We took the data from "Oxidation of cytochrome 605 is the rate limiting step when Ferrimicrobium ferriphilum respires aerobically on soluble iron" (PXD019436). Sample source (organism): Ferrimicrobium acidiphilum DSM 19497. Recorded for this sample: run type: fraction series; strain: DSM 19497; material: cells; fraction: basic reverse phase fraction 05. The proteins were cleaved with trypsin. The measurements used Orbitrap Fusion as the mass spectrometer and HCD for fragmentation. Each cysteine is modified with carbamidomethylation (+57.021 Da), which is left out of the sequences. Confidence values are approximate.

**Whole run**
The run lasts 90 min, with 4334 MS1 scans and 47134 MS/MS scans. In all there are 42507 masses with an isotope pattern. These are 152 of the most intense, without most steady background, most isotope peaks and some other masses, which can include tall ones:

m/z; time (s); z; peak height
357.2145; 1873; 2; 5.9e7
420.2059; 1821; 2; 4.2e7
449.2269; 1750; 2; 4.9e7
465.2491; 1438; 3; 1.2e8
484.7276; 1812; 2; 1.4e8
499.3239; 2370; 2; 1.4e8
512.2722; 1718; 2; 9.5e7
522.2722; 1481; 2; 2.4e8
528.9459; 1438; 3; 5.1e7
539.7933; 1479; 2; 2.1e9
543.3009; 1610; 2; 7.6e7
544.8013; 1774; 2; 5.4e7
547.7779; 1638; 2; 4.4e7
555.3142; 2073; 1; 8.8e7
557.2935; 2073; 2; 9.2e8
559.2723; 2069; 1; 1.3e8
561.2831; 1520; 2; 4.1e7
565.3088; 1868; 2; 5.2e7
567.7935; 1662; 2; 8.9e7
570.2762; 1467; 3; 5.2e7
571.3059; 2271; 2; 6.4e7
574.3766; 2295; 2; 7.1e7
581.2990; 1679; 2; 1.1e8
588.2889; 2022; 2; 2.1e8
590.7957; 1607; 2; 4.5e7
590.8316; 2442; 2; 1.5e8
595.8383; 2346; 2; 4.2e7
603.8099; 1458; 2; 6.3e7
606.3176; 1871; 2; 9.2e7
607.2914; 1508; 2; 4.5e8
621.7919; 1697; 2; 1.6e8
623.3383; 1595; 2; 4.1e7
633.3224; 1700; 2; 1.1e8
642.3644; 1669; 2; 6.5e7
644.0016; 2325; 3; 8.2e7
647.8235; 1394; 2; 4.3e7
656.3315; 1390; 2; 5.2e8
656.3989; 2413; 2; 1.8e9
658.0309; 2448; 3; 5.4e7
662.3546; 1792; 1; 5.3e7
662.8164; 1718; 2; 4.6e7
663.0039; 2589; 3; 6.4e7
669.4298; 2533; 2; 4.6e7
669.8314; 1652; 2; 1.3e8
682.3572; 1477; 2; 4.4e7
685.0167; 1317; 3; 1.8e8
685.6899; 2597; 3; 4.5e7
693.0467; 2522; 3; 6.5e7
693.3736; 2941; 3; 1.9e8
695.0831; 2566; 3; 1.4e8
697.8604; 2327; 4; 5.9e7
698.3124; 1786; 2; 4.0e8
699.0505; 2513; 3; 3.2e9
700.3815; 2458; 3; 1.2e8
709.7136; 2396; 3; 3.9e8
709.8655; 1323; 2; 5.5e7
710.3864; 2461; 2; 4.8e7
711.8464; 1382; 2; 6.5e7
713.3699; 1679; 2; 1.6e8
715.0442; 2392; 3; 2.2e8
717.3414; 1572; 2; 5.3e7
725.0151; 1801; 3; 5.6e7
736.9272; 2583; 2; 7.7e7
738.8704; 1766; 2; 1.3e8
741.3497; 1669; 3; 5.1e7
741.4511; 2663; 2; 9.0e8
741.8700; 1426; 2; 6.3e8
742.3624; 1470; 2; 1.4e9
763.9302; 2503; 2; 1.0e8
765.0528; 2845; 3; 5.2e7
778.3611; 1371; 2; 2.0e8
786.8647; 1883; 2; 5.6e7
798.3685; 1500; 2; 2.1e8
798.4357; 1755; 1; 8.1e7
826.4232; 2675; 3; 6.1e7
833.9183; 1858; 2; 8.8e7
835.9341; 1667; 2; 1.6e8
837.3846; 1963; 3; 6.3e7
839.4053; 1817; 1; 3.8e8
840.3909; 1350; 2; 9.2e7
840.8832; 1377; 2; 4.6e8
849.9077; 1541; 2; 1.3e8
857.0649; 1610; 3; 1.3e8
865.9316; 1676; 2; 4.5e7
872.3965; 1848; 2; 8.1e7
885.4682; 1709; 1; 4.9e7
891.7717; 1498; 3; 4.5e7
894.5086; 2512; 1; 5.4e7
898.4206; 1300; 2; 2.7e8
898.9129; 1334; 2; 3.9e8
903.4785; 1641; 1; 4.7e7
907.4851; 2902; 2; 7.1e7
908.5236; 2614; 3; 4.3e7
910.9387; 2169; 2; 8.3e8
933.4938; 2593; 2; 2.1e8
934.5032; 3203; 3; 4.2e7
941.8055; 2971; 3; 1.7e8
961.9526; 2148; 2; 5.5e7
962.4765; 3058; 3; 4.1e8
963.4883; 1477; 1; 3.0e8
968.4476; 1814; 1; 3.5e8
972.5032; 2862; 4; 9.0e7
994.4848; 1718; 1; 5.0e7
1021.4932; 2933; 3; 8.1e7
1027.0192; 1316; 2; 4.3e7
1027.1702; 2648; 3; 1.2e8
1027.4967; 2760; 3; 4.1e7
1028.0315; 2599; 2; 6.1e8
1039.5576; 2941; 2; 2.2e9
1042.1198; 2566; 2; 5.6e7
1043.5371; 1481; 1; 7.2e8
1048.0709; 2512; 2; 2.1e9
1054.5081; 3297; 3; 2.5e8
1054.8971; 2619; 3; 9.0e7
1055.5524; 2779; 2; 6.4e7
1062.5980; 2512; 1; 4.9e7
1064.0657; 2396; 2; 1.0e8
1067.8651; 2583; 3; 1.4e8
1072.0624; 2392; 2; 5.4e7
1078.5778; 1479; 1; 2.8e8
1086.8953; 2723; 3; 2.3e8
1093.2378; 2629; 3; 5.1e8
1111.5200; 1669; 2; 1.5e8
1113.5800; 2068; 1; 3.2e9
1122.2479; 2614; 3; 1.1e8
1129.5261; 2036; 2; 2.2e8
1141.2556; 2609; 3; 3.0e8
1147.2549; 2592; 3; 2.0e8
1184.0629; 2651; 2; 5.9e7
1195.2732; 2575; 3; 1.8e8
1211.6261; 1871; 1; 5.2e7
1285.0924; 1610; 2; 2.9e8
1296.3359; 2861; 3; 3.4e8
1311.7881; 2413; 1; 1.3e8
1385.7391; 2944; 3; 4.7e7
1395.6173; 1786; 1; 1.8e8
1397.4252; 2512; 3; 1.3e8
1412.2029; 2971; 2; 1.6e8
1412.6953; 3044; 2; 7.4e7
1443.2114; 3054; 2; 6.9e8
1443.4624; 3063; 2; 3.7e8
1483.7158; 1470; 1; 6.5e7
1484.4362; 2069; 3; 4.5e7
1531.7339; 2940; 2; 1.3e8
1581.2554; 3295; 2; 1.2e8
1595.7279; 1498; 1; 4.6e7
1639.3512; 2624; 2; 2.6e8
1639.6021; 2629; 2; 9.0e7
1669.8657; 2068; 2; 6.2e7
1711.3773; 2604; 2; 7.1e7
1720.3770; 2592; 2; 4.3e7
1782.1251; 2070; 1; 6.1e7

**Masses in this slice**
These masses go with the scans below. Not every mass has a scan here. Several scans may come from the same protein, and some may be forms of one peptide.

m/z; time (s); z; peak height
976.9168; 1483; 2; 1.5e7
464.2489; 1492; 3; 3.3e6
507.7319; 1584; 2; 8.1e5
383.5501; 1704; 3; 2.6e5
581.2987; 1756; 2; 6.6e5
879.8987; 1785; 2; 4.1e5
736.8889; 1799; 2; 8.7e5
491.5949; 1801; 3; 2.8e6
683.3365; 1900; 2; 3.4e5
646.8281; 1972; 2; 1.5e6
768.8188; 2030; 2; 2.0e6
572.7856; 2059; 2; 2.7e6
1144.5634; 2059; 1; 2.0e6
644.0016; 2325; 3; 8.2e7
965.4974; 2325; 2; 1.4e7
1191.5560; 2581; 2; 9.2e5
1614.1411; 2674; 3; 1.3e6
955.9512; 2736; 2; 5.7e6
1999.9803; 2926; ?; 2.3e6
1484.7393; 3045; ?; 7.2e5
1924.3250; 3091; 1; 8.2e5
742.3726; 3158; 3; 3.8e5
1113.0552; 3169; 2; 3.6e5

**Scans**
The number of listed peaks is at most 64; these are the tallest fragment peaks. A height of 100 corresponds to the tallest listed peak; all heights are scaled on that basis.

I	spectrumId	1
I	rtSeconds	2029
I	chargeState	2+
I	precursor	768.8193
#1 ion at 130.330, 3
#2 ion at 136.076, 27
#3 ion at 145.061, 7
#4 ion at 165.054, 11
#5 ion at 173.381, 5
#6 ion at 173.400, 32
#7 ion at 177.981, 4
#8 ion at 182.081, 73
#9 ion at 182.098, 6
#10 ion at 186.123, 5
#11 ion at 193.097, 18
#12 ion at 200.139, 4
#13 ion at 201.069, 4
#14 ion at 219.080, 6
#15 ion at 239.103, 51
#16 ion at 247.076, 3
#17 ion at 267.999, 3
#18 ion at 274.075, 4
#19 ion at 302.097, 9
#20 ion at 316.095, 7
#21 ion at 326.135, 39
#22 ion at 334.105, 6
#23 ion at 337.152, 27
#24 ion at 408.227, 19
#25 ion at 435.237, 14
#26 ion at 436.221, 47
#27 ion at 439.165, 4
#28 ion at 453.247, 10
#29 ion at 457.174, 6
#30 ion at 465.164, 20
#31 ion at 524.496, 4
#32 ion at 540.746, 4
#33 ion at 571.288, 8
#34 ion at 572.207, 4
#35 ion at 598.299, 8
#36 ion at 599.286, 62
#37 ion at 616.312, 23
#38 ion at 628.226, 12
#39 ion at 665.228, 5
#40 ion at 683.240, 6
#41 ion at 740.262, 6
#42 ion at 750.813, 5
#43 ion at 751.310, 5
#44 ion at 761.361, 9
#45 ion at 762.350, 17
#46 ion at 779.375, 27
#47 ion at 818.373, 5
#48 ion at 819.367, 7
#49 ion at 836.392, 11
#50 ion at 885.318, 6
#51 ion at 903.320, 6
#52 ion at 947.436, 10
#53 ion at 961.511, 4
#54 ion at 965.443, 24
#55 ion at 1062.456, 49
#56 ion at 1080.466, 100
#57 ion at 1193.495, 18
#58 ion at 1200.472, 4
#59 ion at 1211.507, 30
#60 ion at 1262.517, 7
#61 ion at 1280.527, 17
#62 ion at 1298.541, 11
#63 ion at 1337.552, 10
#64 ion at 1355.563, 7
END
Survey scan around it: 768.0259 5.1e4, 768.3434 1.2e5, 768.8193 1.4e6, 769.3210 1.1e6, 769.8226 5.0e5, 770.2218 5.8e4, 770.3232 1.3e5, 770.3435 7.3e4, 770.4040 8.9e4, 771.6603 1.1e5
Peptide call: QPQVYYGEDMSGY
Posterior probability: 99%
Protein: Uncharacterized protein (FEAC_18960, A0A0D8FVY4)
Annotation: imm(Y) = 136.076; internal SG = 145.061; y1 = 182.081; internal MS-H2O = 201.069; internal MS = 219.080; y2 = 239.103; internal DM = 247.076; internal GED = 302.097; internal DMS-H2O = 316.095; y3 = 326.135; internal DMS = 334.105; b3-NH3 = 337.152; b4-H2O = 435.237; b4-NH3 = 436.221; y4-H2O = 439.165; b4 = 453.247; y4 = 457.174; internal YGED = 465.164; y5 = 572.207; b5-H2O = 598.299; b5-NH3 = 599.286; b5 = 616.312; y6-H2O = 683.240; y7-H2O = 740.262; b6-H2O = 761.361; b6-NH3 = 762.350; b6 = 779.375; b7-NH3 = 819.367; b7 = 836.392; y8-H2O = 903.320; b8-H2O = 947.436; b8 = 965.443; b9-H2O = 1062.456; b9 = 1080.466; b10-H2O = 1193.495; b10 = 1211.507; b11-H2O = 1280.527; b11 = 1298.541; b12-H2O = 1337.552; b12 = 1355.563

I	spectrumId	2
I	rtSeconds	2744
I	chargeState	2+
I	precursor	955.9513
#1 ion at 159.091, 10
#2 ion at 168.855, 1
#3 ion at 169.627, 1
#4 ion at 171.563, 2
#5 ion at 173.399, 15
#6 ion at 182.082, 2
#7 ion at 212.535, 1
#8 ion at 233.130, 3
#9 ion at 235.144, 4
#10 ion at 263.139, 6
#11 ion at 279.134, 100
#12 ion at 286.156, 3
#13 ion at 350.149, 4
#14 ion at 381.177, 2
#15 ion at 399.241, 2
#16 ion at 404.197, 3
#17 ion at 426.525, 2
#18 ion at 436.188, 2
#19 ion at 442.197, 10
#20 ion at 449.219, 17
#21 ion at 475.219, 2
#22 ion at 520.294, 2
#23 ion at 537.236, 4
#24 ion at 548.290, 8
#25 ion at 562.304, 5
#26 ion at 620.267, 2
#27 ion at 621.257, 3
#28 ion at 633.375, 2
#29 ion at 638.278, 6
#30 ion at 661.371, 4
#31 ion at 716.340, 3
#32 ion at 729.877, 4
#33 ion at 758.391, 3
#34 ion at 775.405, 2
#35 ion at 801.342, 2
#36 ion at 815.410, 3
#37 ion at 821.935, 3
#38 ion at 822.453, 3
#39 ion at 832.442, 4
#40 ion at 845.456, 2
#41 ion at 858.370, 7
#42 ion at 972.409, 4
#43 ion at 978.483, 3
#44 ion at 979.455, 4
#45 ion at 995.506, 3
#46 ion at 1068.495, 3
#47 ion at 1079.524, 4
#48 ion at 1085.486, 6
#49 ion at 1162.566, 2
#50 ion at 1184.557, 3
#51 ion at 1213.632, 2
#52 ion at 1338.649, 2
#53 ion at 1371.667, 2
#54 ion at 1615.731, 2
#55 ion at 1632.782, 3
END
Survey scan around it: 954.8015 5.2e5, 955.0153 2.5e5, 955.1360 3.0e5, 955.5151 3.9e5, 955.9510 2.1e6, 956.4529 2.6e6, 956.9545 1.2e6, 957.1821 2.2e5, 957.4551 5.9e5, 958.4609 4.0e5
Peptide call: VYWVLNGYTTSANYPY
Posterior probability: 99%
Protein: Uncharacterized protein (FEAC_18960, A0A0D8FVY4)
Annotation: imm(W) = 159.091; y1 = 182.082; a2 = 235.144; b2 = 263.139; y2 = 279.134; internal WV = 286.156; internal YW = 350.149; internal WVL = 399.241; y3 = 442.197; b3 = 449.219; a4 = 520.294; b4 = 548.290; internal YWVL = 562.304; a5 = 633.375; b5 = 661.371; b6-NH3 = 758.391; b6 = 775.405; b7-NH3 = 815.410; b7 = 832.442; b8-NH3 = 978.483; b8 = 995.506; b9-NH3 = 1079.524; b12-NH3 = 1338.649; b14-NH3 = 1615.731; b14 = 1632.782

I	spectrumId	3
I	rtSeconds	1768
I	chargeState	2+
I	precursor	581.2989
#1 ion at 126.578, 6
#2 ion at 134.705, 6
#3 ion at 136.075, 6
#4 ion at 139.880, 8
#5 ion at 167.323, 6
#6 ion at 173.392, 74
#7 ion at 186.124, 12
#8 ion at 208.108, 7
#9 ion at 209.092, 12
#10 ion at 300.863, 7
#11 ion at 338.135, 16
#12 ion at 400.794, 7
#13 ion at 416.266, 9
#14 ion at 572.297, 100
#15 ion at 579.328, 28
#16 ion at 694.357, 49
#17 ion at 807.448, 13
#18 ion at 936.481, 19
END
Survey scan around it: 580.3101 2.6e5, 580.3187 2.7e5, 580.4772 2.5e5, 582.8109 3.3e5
Peptide call: QPEIDYQLR
Posterior probability: 99%
Protein: Uncharacterized protein (FEAC_18960, A0A0D8FVY4)
Annotation: imm(Y) = 136.075; b2-H2O = 208.108; b2-NH3 = 209.092; b3-NH3 = 338.135; y3 = 416.266; precursor-H2O^2+ = 572.297; y4 = 579.328; y5 = 694.357; y6 = 807.448; y7 = 936.481

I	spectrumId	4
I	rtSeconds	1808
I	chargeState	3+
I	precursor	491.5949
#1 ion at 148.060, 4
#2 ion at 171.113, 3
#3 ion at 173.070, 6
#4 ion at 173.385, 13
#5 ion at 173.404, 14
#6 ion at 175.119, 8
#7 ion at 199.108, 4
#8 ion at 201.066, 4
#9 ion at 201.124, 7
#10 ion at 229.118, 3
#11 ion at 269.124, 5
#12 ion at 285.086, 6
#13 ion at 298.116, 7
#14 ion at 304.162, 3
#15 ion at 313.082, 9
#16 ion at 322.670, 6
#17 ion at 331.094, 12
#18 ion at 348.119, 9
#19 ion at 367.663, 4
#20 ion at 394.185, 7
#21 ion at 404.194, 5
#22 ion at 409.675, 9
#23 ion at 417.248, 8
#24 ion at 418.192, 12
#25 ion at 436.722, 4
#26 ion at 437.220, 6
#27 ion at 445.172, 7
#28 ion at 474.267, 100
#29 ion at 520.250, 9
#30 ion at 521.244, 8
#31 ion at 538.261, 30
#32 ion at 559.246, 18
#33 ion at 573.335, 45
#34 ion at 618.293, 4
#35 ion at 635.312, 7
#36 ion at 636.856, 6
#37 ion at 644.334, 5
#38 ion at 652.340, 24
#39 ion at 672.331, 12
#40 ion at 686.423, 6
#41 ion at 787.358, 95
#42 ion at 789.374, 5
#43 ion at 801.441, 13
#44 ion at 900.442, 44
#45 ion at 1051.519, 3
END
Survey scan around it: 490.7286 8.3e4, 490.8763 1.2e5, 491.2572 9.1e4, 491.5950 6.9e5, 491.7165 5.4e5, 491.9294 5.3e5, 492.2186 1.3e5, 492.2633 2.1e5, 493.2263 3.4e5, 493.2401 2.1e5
Peptide call: ERDTGIDLVGIER
Posterior probability: 99%
Protein: Type I restriction enzyme EcoKI subunit R (FEAC_19760, A0A0D8FT05)
Annotation: internal GI = 171.113; y1 = 175.119; internal ID-CO = 201.124; internal ID = 229.118; b2-NH3 = 269.124; y2 = 304.162; b7^2+ = 394.185; y3 = 417.248; y4 = 474.267; b5 = 559.246; y5 = 573.335; a6 = 644.334; b6 = 672.331; y6 = 686.423; b7 = 787.358; y7 = 801.441; b8 = 900.442

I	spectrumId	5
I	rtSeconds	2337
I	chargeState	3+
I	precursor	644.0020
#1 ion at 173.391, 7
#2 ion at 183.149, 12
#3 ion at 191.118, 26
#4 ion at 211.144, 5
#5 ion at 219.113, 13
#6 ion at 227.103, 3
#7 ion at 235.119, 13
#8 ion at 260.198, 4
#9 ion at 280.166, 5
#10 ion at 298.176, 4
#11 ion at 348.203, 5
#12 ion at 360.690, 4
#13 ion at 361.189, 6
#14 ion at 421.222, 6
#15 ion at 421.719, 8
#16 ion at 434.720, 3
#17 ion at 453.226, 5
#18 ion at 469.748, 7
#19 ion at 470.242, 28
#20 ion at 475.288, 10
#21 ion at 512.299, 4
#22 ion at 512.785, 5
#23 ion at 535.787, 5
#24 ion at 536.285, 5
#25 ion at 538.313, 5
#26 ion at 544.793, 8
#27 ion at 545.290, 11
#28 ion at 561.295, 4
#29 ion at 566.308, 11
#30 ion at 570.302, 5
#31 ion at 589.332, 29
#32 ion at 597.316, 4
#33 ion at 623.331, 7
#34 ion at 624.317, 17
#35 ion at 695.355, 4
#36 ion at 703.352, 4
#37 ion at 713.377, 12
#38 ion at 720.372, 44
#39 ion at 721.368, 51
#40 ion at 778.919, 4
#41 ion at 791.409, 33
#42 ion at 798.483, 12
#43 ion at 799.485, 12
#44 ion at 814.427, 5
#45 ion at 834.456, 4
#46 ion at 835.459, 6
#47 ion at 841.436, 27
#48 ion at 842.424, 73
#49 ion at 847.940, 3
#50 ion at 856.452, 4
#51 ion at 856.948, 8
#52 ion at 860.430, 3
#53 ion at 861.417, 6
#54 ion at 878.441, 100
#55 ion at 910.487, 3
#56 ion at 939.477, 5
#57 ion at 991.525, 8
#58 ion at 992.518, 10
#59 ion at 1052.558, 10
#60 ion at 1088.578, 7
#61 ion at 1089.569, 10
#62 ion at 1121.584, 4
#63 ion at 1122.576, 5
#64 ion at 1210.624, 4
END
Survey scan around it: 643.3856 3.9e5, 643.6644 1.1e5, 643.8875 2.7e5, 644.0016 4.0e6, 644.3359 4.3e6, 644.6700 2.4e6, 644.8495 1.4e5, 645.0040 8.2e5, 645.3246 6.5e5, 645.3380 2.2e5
Peptide call: AFPHIFQ(deam)PLSAMNSQIK
Posterior probability: 98%
Protein: Uncharacterized protein (FEAC_18960, A0A0D8FVY4)
Annotation: internal PL-CO = 183.149; a2 = 191.118; internal PL = 211.144; b2 = 219.113; internal Q(deam)P = 227.103; internal PH = 235.119; y2 = 260.198; internal PLS-H2O = 280.166; internal PLS = 298.176; internal PHI = 348.203; y6^2+ = 360.690; b7^2+ = 421.719; b4 = 453.226; b8^2+ = 470.242; y4 = 475.288; y10-H2O^2+ = 535.787; y10-NH3^2+ = 536.285; a5 = 538.313; y10^2+ = 544.793; y10^2+ 13C = 545.290; b10-H2O^2+ = 561.295; b5 = 566.308; b10^2+ = 570.302; y5 = 589.332; internal PHIFQ(deam) = 624.317; y6-NH3 = 703.352; b6 = 713.377; y6 = 720.372; internal PHIFQ(deam)P = 721.368; y7 = 791.409; a7 = 814.427; b7 = 842.424; y15-NH3^2+ = 847.940; y15^2+ = 856.452; y8-H2O = 860.430; y8-NH3 = 861.417; y8 = 878.441; b8 = 939.477; y9 = 991.525; b9 = 1052.558; y10 = 1088.578; b10-H2O = 1121.584; b11 = 1210.624

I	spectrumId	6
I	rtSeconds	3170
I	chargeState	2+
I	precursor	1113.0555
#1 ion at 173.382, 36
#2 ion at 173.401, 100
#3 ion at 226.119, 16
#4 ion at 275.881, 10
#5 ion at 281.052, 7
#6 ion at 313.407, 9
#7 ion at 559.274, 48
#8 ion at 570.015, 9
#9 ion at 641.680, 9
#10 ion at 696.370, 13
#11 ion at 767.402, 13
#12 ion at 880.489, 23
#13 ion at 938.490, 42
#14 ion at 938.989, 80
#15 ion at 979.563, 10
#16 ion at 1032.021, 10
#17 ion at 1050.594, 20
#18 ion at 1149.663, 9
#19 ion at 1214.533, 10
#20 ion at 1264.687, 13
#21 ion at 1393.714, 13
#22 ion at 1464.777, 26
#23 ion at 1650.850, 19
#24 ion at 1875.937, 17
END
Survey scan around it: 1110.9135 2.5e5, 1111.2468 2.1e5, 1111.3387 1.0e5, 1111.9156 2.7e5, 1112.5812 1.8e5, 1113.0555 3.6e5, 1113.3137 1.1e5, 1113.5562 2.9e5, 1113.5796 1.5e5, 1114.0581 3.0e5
Peptide call: YWPQWAEDVAVLAGTYVTR
Posterior probability: 99%
Protein: Type I restriction enzyme EcoKI subunit R (FEAC_19760, A0A0D8FT05)
Annotation: y6 = 696.370; y7 = 767.402; y8 = 880.489; y17^2+ = 938.490; y17^2+ 13C = 938.989; y9 = 979.563; y10 = 1050.594; y11 = 1149.663; y12 = 1264.687; y13 = 1393.714; y14 = 1464.777; y15 = 1650.850; y17 = 1875.937

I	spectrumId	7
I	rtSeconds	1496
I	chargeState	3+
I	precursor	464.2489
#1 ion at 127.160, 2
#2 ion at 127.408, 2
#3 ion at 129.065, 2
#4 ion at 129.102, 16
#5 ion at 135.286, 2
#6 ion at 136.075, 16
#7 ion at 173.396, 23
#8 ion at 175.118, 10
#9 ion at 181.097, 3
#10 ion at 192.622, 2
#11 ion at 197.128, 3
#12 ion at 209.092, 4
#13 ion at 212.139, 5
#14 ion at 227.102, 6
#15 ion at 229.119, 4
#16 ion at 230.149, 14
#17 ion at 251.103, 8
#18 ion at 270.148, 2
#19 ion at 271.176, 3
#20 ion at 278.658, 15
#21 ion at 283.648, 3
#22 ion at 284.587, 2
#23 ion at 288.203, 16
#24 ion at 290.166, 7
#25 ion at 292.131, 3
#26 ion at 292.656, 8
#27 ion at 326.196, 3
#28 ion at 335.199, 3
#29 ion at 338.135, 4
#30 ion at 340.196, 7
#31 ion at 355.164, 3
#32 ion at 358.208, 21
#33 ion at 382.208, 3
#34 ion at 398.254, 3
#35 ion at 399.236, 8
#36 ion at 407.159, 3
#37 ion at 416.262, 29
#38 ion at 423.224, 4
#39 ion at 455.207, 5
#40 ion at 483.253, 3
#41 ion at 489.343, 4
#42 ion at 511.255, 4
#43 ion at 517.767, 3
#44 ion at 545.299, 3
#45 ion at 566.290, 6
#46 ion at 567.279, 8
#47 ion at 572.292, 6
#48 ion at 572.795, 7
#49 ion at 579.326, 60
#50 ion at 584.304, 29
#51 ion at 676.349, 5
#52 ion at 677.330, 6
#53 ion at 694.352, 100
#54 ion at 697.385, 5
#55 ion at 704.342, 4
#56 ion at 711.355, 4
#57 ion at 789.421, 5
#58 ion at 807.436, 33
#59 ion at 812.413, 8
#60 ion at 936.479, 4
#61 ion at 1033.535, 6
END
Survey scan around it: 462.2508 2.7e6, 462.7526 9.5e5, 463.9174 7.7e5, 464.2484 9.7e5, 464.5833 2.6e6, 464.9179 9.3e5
Against scan 3, the neutral mass is about 229.14 Da heavier. Recurring here: that scan's y3, y4, y5, y6 and y7.
Peptide call: TKQPEIDYQLR
Posterior probability: 99%
Protein: Uncharacterized protein (FEAC_18960, A0A0D8FVY4)
Annotation: imm(Y) = 136.075; y1 = 175.118; internal PE-H2O = 209.092; b2-H2O = 212.139; internal PE = 227.102; internal ID = 229.119; b2 = 230.149; y2-NH3 = 271.176; b5-H2O^2+ = 283.648; y2 = 288.203; y4^2+ = 290.166; internal YQ = 292.131; b5^2+ = 292.656; b3-H2O = 340.196; internal QPE = 355.164; b3 = 358.208; y3-H2O = 398.254; y3-NH3 = 399.236; internal DYQ = 407.159; y3 = 416.262; internal KQPE = 483.253; b5-H2O = 566.290; b5-NH3 = 567.279; y9-H2O^2+ = 572.292; y9-H2O^2+ 13C = 572.795; y4 = 579.326; b5 = 584.304; y5-NH3 = 677.330; y5 = 694.352; b6 = 697.385; y6-H2O = 789.421; y6 = 807.436; b7 = 812.413; y7 = 936.479; y8 = 1033.535

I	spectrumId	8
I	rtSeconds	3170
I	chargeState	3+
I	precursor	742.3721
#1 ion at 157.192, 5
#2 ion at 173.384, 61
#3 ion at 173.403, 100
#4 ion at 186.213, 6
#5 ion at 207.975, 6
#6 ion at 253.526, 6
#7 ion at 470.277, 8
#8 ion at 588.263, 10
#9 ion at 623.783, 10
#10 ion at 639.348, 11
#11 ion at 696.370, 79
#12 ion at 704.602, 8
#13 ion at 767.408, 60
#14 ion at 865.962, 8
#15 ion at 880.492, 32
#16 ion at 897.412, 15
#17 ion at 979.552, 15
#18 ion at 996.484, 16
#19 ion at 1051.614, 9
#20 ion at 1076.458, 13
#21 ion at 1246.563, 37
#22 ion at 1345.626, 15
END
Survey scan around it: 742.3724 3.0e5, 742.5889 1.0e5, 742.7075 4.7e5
Same neutral mass as scan 6, in a different charge state and at about the same time. Shared peaks include scan 6's y6, y7, y8 and y9.
Peptide call: YWPQWAEDVAVLAGTYVTR
Posterior probability: 90%
Protein: Type I restriction enzyme EcoKI subunit R (FEAC_19760, A0A0D8FT05)
Annotation: y5 = 639.348; y6 = 696.370; y7 = 767.408; y8 = 880.492; y9 = 979.552; b8 = 1076.458; b10 = 1246.563; b11 = 1345.626

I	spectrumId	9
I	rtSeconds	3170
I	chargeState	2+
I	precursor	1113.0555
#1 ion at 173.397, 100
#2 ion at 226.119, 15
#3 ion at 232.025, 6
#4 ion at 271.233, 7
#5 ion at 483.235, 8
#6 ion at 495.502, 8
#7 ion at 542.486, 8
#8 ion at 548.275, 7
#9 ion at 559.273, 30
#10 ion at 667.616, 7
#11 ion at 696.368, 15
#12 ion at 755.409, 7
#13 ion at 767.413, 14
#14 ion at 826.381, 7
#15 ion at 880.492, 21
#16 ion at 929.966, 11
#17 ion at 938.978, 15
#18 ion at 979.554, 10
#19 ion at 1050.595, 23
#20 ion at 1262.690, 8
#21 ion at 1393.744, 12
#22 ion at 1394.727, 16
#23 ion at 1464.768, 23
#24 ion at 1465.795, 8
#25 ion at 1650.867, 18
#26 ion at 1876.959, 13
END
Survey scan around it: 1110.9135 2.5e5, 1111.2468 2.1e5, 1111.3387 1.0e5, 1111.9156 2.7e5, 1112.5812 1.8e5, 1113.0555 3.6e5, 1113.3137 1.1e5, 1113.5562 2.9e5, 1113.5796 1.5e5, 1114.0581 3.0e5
The same precursor as scan 6 and at about the same time. Recurring here: that scan's y6, y7, y8, y9, y10, y13, y14 and y15.
Peptide call: YWPQWAEDVAVLAGTYVTR
Posterior probability: 90%
Protein: Type I restriction enzyme EcoKI subunit R (FEAC_19760, A0A0D8FT05)
Annotation: internal PQWA = 483.235; y6 = 696.368; y7 = 767.413; y8 = 880.492; y17-NH3^2+ = 929.966; y9 = 979.554; y10 = 1050.595; y13 = 1393.744; y14 = 1464.768; y15 = 1650.867

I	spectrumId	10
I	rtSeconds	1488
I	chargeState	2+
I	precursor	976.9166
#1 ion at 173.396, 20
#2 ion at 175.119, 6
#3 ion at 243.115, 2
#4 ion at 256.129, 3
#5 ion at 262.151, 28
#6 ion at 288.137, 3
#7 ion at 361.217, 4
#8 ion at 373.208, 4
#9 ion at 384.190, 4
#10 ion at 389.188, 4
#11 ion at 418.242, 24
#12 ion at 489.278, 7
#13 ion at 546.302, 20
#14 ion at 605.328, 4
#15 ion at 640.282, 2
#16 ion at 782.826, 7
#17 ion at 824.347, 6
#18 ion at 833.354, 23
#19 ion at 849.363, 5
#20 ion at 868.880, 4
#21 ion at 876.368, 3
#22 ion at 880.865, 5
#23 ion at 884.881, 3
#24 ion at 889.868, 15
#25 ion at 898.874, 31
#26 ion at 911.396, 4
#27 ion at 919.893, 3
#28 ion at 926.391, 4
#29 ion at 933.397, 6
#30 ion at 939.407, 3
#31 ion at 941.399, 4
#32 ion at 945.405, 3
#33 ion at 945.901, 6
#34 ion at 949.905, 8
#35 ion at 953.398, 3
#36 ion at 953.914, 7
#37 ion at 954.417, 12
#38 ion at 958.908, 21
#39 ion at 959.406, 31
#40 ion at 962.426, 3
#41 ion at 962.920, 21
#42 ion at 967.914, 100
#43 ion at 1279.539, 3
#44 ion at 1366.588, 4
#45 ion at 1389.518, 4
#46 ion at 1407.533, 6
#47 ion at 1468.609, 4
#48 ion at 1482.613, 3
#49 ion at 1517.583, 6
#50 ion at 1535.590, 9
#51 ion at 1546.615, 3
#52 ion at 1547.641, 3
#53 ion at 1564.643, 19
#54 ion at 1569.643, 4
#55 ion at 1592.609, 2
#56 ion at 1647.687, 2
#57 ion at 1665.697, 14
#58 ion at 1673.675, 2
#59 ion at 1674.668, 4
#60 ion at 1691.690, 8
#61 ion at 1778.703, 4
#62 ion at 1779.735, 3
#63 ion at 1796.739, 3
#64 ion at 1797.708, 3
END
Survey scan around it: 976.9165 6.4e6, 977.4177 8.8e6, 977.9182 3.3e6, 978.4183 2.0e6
Peptide call: unknown

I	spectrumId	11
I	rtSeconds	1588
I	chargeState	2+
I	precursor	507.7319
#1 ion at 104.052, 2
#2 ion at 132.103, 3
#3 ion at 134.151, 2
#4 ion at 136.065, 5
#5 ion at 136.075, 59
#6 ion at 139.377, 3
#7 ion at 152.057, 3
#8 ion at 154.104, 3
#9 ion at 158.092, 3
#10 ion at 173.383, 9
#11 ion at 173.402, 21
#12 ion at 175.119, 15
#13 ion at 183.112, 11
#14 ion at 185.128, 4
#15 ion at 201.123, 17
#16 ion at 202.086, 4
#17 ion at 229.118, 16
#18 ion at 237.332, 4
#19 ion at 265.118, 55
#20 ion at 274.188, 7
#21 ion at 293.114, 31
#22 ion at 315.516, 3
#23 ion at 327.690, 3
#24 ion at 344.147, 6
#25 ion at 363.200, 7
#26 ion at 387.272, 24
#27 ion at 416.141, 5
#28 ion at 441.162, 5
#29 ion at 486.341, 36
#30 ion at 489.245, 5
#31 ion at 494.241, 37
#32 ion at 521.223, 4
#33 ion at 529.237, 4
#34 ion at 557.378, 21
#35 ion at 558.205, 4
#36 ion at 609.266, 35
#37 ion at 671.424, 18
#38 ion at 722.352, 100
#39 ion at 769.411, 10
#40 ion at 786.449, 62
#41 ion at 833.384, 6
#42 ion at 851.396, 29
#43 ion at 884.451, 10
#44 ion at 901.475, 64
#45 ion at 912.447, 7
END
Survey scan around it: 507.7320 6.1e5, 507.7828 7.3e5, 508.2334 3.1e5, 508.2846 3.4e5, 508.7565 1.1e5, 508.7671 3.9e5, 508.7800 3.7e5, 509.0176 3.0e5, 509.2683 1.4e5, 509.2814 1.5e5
Peptide call: YQ(deam)LDMSTR
Posterior probability: 99%
Protein: Uncharacterized protein (FEAC_18960, A0A0D8FVY4)
Annotation: imm(M) = 104.052; imm(Y) = 136.075; y1-NH3 = 158.092; y1 = 175.119; internal LD-CO = 201.123; internal LD = 229.118; a2 = 265.118; b2 = 293.114; y3 = 363.200; y4 = 494.241; b4 = 521.223; y5 = 609.266; y6 = 722.352; y7-H2O = 833.384; y7 = 851.396

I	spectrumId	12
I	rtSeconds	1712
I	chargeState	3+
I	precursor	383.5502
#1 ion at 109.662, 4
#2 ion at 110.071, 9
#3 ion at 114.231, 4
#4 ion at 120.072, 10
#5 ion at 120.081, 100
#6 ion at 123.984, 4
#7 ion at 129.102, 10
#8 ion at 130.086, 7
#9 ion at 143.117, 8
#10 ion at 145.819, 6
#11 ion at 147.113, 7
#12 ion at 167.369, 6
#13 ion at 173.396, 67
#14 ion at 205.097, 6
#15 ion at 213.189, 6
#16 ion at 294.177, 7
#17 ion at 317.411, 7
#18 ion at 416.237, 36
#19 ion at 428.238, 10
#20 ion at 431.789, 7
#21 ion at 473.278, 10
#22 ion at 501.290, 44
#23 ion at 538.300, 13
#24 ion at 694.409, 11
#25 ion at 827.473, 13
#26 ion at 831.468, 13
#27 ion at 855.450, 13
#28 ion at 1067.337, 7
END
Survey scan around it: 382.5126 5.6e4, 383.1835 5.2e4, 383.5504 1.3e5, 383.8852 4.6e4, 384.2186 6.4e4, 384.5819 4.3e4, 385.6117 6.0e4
Peptide call: FGLHRPFFK
Posterior probability: 99%
Protein: Type I restriction enzyme EcoKI subunit R (FEAC_19760, A0A0D8FT05)
Annotation: imm(H) = 110.071; imm(F) = 120.081; y1-H2O = 129.102; y1-NH3 = 130.086; y1 = 147.113; b2 = 205.097; y2 = 294.177; y6^2+ = 416.237; b7^2+ = 428.238; y8^2+ = 501.290; y4 = 538.300; y5 = 694.409; a7 = 827.473; y6 = 831.468; b7 = 855.450

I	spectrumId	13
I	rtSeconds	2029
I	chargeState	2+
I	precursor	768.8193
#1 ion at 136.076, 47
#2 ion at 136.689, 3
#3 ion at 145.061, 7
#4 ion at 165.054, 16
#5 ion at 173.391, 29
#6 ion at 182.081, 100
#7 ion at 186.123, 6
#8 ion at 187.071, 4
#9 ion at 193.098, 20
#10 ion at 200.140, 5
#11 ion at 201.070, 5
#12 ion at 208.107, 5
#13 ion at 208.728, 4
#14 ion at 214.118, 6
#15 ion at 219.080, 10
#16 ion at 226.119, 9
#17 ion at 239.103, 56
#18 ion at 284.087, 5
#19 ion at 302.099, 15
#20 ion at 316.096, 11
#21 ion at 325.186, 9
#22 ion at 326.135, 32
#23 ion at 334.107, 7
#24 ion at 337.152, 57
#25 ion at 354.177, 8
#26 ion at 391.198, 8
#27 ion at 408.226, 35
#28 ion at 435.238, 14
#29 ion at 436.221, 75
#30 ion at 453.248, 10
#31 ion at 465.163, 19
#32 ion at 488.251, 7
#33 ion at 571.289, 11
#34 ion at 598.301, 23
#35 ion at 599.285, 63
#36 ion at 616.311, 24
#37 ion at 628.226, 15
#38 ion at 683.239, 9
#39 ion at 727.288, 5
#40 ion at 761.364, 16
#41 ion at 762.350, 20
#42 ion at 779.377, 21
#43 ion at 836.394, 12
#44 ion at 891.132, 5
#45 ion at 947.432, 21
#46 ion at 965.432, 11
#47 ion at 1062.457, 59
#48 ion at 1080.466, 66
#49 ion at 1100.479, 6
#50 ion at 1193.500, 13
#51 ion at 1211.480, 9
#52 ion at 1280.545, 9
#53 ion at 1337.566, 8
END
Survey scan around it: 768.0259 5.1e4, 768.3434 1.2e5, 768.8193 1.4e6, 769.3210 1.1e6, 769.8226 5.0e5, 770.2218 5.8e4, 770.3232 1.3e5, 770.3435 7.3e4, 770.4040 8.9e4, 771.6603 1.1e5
Same precursor as scan 1 and at about the same time. Recurring here: that scan's b5, b6, b7, b8, b9, y1, y2 and y3.
Peptide call: QPQVYYGEDMSGY
Posterior probability: 99%
Protein: Uncharacterized protein (FEAC_18960, A0A0D8FVY4)
Annotation: imm(Y) = 136.076; internal SG = 145.061; y1 = 182.081; internal GE = 187.071; internal MS-H2O = 201.070; b2-H2O = 208.107; internal MS = 219.080; b2 = 226.119; y2 = 239.103; internal GED-H2O = 284.087; internal GED = 302.099; internal DMS-H2O = 316.096; internal PQV = 325.186; y3 = 326.135; internal DMS = 334.107; b3-NH3 = 337.152; b3 = 354.177; internal QVY = 391.198; b4-H2O = 435.238; b4-NH3 = 436.221; b4 = 453.248; internal YGED = 465.163; internal PQVY = 488.251; b5-H2O = 598.301; b5-NH3 = 599.285; b5 = 616.311; y6-H2O = 683.239; b6-H2O = 761.364; b6-NH3 = 762.350; b6 = 779.377; b7 = 836.394; b8-H2O = 947.432; b8 = 965.432; b9-H2O = 1062.457; b9 = 1080.466; b10-H2O = 1193.500

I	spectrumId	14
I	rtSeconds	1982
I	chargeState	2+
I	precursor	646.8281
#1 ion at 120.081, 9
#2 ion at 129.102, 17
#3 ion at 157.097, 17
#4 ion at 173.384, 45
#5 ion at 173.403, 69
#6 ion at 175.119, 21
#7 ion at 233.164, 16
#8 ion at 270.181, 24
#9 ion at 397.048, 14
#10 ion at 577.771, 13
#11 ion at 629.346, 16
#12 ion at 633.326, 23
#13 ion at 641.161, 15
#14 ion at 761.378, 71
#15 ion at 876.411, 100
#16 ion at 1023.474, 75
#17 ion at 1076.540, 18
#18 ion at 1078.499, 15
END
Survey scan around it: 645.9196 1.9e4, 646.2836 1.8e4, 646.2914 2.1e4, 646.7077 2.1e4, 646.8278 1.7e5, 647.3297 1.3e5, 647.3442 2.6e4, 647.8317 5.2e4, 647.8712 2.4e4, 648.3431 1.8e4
Peptide call: GVLFDGAESEIR
Posterior probability: 99%
Protein: Type I restriction enzyme EcoKI subunit R (FEAC_19760, A0A0D8FT05)
Annotation: imm(F) = 120.081; a2 = 129.102; b2 = 157.097; y1 = 175.119; b3 = 270.181; y5 = 633.326; y7 = 761.378; b9 = 876.411; y9 = 1023.474

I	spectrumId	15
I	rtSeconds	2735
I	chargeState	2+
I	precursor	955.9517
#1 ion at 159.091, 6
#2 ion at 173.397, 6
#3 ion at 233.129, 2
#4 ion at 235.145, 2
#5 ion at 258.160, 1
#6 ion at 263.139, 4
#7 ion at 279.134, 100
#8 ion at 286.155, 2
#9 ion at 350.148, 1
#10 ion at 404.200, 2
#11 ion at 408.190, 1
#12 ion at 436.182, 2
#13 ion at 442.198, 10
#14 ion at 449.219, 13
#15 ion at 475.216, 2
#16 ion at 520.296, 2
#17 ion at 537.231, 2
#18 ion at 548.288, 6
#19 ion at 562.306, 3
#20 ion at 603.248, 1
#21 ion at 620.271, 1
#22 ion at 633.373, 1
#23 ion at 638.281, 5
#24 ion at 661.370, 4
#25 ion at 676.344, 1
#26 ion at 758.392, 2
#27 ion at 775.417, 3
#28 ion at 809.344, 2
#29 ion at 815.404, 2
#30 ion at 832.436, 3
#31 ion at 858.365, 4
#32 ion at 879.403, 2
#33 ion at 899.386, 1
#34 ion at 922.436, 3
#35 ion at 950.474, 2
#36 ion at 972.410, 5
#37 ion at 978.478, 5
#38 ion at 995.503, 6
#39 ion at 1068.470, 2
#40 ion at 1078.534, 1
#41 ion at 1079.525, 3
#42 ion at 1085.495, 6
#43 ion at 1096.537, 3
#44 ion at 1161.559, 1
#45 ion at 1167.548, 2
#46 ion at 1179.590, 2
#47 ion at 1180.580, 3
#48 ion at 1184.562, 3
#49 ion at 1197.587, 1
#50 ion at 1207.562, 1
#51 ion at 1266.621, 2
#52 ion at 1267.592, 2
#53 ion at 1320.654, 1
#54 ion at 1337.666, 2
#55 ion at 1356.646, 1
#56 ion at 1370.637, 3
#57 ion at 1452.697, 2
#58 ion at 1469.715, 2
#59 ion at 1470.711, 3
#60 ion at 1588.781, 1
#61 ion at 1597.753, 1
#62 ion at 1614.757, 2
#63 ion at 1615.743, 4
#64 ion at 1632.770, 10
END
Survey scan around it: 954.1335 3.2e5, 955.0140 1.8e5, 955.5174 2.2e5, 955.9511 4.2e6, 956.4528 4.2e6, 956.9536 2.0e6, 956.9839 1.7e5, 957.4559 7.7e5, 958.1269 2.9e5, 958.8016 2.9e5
The same precursor as scan 2 and at about the same time. The peaks in common include scan 2's b4, b5, b6, b7, b8, b14, y2 and y3.
Peptide call: VYWVLNGYTTSANYPY
Posterior probability: 99%
Protein: Uncharacterized protein (FEAC_18960, A0A0D8FVY4)
Annotation: imm(W) = 159.091; a2 = 235.145; internal WV-CO = 258.160; b2 = 263.139; y2 = 279.134; internal WV = 286.155; internal YW = 350.148; internal NGYT = 436.182; y3 = 442.198; b3 = 449.219; a4 = 520.296; b4 = 548.288; internal YWVL = 562.306; a5 = 633.373; b5 = 661.370; b6-NH3 = 758.392; b6 = 775.417; b7-NH3 = 815.404; b7 = 832.436; y8-NH3 = 899.386; b8-NH3 = 978.478; b8 = 995.503; b9-H2O = 1078.534; b9-NH3 = 1079.525; b9 = 1096.537; b10-H2O = 1179.590; b10-NH3 = 1180.580; b10 = 1197.587; b11-H2O = 1266.621; b11-NH3 = 1267.592; b12-H2O = 1337.666; b13-NH3 = 1452.697; b13 = 1469.715; b13 13C = 1470.711; b14-H2O = 1614.757; b14-NH3 = 1615.743; b14 = 1632.770

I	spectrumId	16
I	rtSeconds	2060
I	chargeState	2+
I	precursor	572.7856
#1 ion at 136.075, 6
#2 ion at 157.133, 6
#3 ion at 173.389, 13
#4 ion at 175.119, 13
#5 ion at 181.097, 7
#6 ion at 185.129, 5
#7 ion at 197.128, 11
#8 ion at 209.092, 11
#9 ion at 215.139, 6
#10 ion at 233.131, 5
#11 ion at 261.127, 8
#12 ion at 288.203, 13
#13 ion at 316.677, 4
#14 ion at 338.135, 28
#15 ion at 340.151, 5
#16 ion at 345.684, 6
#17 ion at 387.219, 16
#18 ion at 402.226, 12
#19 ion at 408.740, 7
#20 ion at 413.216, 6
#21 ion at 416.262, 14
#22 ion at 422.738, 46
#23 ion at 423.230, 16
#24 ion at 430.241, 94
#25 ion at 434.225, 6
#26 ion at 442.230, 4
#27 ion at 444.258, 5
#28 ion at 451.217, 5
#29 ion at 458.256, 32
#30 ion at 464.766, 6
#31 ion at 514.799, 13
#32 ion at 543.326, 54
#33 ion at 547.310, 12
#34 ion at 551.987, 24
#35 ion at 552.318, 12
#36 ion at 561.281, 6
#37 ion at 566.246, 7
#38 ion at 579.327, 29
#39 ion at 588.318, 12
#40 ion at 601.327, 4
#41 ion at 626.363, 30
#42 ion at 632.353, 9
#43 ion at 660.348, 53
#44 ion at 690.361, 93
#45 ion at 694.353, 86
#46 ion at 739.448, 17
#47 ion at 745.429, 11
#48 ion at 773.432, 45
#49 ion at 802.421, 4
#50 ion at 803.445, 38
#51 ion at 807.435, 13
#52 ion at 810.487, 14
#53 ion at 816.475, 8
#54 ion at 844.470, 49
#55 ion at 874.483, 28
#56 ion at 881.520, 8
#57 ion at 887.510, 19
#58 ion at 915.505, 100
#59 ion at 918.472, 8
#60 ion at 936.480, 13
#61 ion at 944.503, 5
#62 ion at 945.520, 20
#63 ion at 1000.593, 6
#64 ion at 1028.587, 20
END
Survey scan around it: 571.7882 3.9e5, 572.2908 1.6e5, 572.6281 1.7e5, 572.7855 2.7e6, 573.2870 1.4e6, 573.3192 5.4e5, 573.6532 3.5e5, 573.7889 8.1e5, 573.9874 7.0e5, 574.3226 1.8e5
Compared with scan 3, this peptide measures about 17.03 Da lighter. Recurring here: that scan's y3, y4, y5, y6 and y7.
Peptide call: (pyro)-QPEIDYQLR
Posterior probability: 99%
Protein: Uncharacterized protein (FEAC_18960, A0A0D8FVY4)
Annotation: imm(Y) = 136.075; y1 = 175.119; a2 = 181.097; b2 = 209.092; y2 = 288.203; b3 = 338.135; y3 = 416.262; b4 = 451.217; b5 = 566.246; y4 = 579.327; y5 = 694.353; y6 = 807.435; y7-H2O = 918.472; y7 = 936.480

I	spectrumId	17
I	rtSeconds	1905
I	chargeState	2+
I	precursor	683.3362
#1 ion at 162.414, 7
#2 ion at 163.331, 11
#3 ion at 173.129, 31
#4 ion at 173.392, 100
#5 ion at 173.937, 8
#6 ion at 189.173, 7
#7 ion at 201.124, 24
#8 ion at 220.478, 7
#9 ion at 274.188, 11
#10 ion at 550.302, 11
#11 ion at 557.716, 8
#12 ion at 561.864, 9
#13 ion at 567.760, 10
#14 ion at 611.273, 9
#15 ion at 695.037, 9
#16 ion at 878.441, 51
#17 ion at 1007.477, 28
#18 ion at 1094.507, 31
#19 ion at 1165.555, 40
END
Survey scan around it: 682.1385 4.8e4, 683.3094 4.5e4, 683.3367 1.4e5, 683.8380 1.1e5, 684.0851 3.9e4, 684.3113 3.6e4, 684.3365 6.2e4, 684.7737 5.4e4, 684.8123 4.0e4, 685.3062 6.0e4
Peptide call: SIASEGGN(deam)VFEVR
Posterior probability: 90%
Protein: Type I restriction enzyme EcoKI subunit R (FEAC_19760, A0A0D8FT05)
Annotation: a2 = 173.129; b2 = 201.124; y2 = 274.188; y4 = 550.302; y8 = 878.441; y9 = 1007.477; y10 = 1094.507; y11 = 1165.555

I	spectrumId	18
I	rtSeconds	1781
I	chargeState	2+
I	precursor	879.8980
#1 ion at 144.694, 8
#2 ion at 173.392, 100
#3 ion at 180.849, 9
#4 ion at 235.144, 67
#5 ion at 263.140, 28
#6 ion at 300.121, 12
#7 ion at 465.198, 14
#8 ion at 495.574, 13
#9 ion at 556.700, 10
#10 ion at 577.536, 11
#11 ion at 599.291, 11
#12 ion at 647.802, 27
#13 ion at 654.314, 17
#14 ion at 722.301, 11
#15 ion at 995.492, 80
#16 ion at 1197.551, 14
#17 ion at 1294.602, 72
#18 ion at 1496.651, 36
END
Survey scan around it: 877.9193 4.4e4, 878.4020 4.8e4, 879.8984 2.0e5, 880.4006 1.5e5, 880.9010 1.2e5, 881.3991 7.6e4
Peptide call: YVSDPSDPMIQSYEK
Posterior probability: 90%
Protein: Uncharacterized protein (FEAC_18960, A0A0D8FVY4)
Annotation: a2 = 235.144; b2 = 263.140; internal SDP = 300.121; b4 = 465.198; y11^2+ = 647.802; y5 = 654.314; y8 = 995.492; y10 = 1197.551; y11 = 1294.602; y13 = 1496.651

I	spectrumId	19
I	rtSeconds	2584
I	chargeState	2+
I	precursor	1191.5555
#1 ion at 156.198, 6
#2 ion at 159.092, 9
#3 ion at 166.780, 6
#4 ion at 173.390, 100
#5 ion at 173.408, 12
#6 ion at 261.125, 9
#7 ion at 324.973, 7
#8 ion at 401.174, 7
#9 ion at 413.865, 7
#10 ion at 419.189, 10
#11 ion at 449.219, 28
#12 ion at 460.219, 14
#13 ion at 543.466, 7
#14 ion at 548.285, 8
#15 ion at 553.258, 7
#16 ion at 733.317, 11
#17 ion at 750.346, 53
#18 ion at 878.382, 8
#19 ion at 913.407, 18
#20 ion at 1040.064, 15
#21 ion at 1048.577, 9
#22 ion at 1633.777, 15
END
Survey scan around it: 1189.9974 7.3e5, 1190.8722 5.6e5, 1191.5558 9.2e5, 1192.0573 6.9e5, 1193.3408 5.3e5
Relative to scan 15, the neutral mass is about 471.21 Da heavier. Recurring here: scan 15's b3 and b4. Shifted by that mass: scan 15's y2 to 750.346 (y7 here), y3 to 913.407 (y8 here).
Peptide call: VYWVLNGYTTSANYPYAQSAN
Posterior probability: 90%
Protein: Uncharacterized protein (FEAC_18960, A0A0D8FVY4)
Annotation: imm(W) = 159.092; y4 = 419.189; b3 = 449.219; internal PYAQ = 460.219; b4 = 548.285; y7-NH3 = 733.317; y7 = 750.346; y8 = 913.407

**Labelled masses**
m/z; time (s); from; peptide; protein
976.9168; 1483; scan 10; unknown; -
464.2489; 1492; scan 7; TKQPEIDYQLR; Uncharacterized protein (A0A0D8FVY4)
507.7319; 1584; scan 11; YQ(deam)LDMSTR; Uncharacterized protein (A0A0D8FVY4)
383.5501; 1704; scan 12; FGLHRPFFK; Type I restriction enzyme EcoKI subunit R (A0A0D8FT05)
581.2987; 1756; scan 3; QPEIDYQLR; Uncharacterized protein (A0A0D8FVY4)
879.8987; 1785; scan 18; YVSDPSDPMIQSYEK; Uncharacterized protein (A0A0D8FVY4)
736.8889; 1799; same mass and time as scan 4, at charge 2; ERDTGIDLVGIER; Type I restriction enzyme EcoKI subunit R (A0A0D8FT05)
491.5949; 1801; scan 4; ERDTGIDLVGIER; Type I restriction enzyme EcoKI subunit R (A0A0D8FT05)
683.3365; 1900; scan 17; SIASEGGN(deam)VFEVR; Type I restriction enzyme EcoKI subunit R (A0A0D8FT05)
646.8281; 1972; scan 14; GVLFDGAESEIR; Type I restriction enzyme EcoKI subunit R (A0A0D8FT05)
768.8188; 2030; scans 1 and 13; QPQVYYGEDMSGY; Uncharacterized protein (A0A0D8FVY4)
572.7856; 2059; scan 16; (pyro)-QPEIDYQLR; Uncharacterized protein (A0A0D8FVY4)
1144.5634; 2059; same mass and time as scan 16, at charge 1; (pyro)-QPEIDYQLR; Uncharacterized protein (A0A0D8FVY4)
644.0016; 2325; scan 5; AFPHIFQ(deam)PLSAMNSQIK; Uncharacterized protein (A0A0D8FVY4)
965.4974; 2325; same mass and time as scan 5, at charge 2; AFPHIFQ(deam)PLSAMNSQIK; Uncharacterized protein (A0A0D8FVY4)
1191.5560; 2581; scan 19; VYWVLNGYTTSANYPYAQSAN; Uncharacterized protein (A0A0D8FVY4)
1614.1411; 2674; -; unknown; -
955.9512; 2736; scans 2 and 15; VYWVLNGYTTSANYPY; Uncharacterized protein (A0A0D8FVY4)
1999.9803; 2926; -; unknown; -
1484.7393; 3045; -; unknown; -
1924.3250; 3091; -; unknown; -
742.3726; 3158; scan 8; YWPQWAEDVAVLAGTYVTR; Type I restriction enzyme EcoKI subunit R (A0A0D8FT05)
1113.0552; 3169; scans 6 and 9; YWPQWAEDVAVLAGTYVTR; Type I restriction enzyme EcoKI subunit R (A0A0D8FT05)

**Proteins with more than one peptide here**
- Scans 1, 2, 3, 5, 7, 11, 13, 15, 16, 18 and 19: 8 peptides of Uncharacterized protein (FEAC_18960, A0A0D8FVY4). These scans cover residues 233-240, 470-482, 487-497, 576-596 and 632-663 of its 954 residues.
- Scans 4, 6, 8, 9, 12, 14 and 17: 5 peptides of Type I restriction enzyme EcoKI subunit R (FEAC_19760, A0A0D8FT05). These scans cover residues 58-70, 698-716, 1100-1112, 1285-1293 and 1365-1376 of its 1589 residues.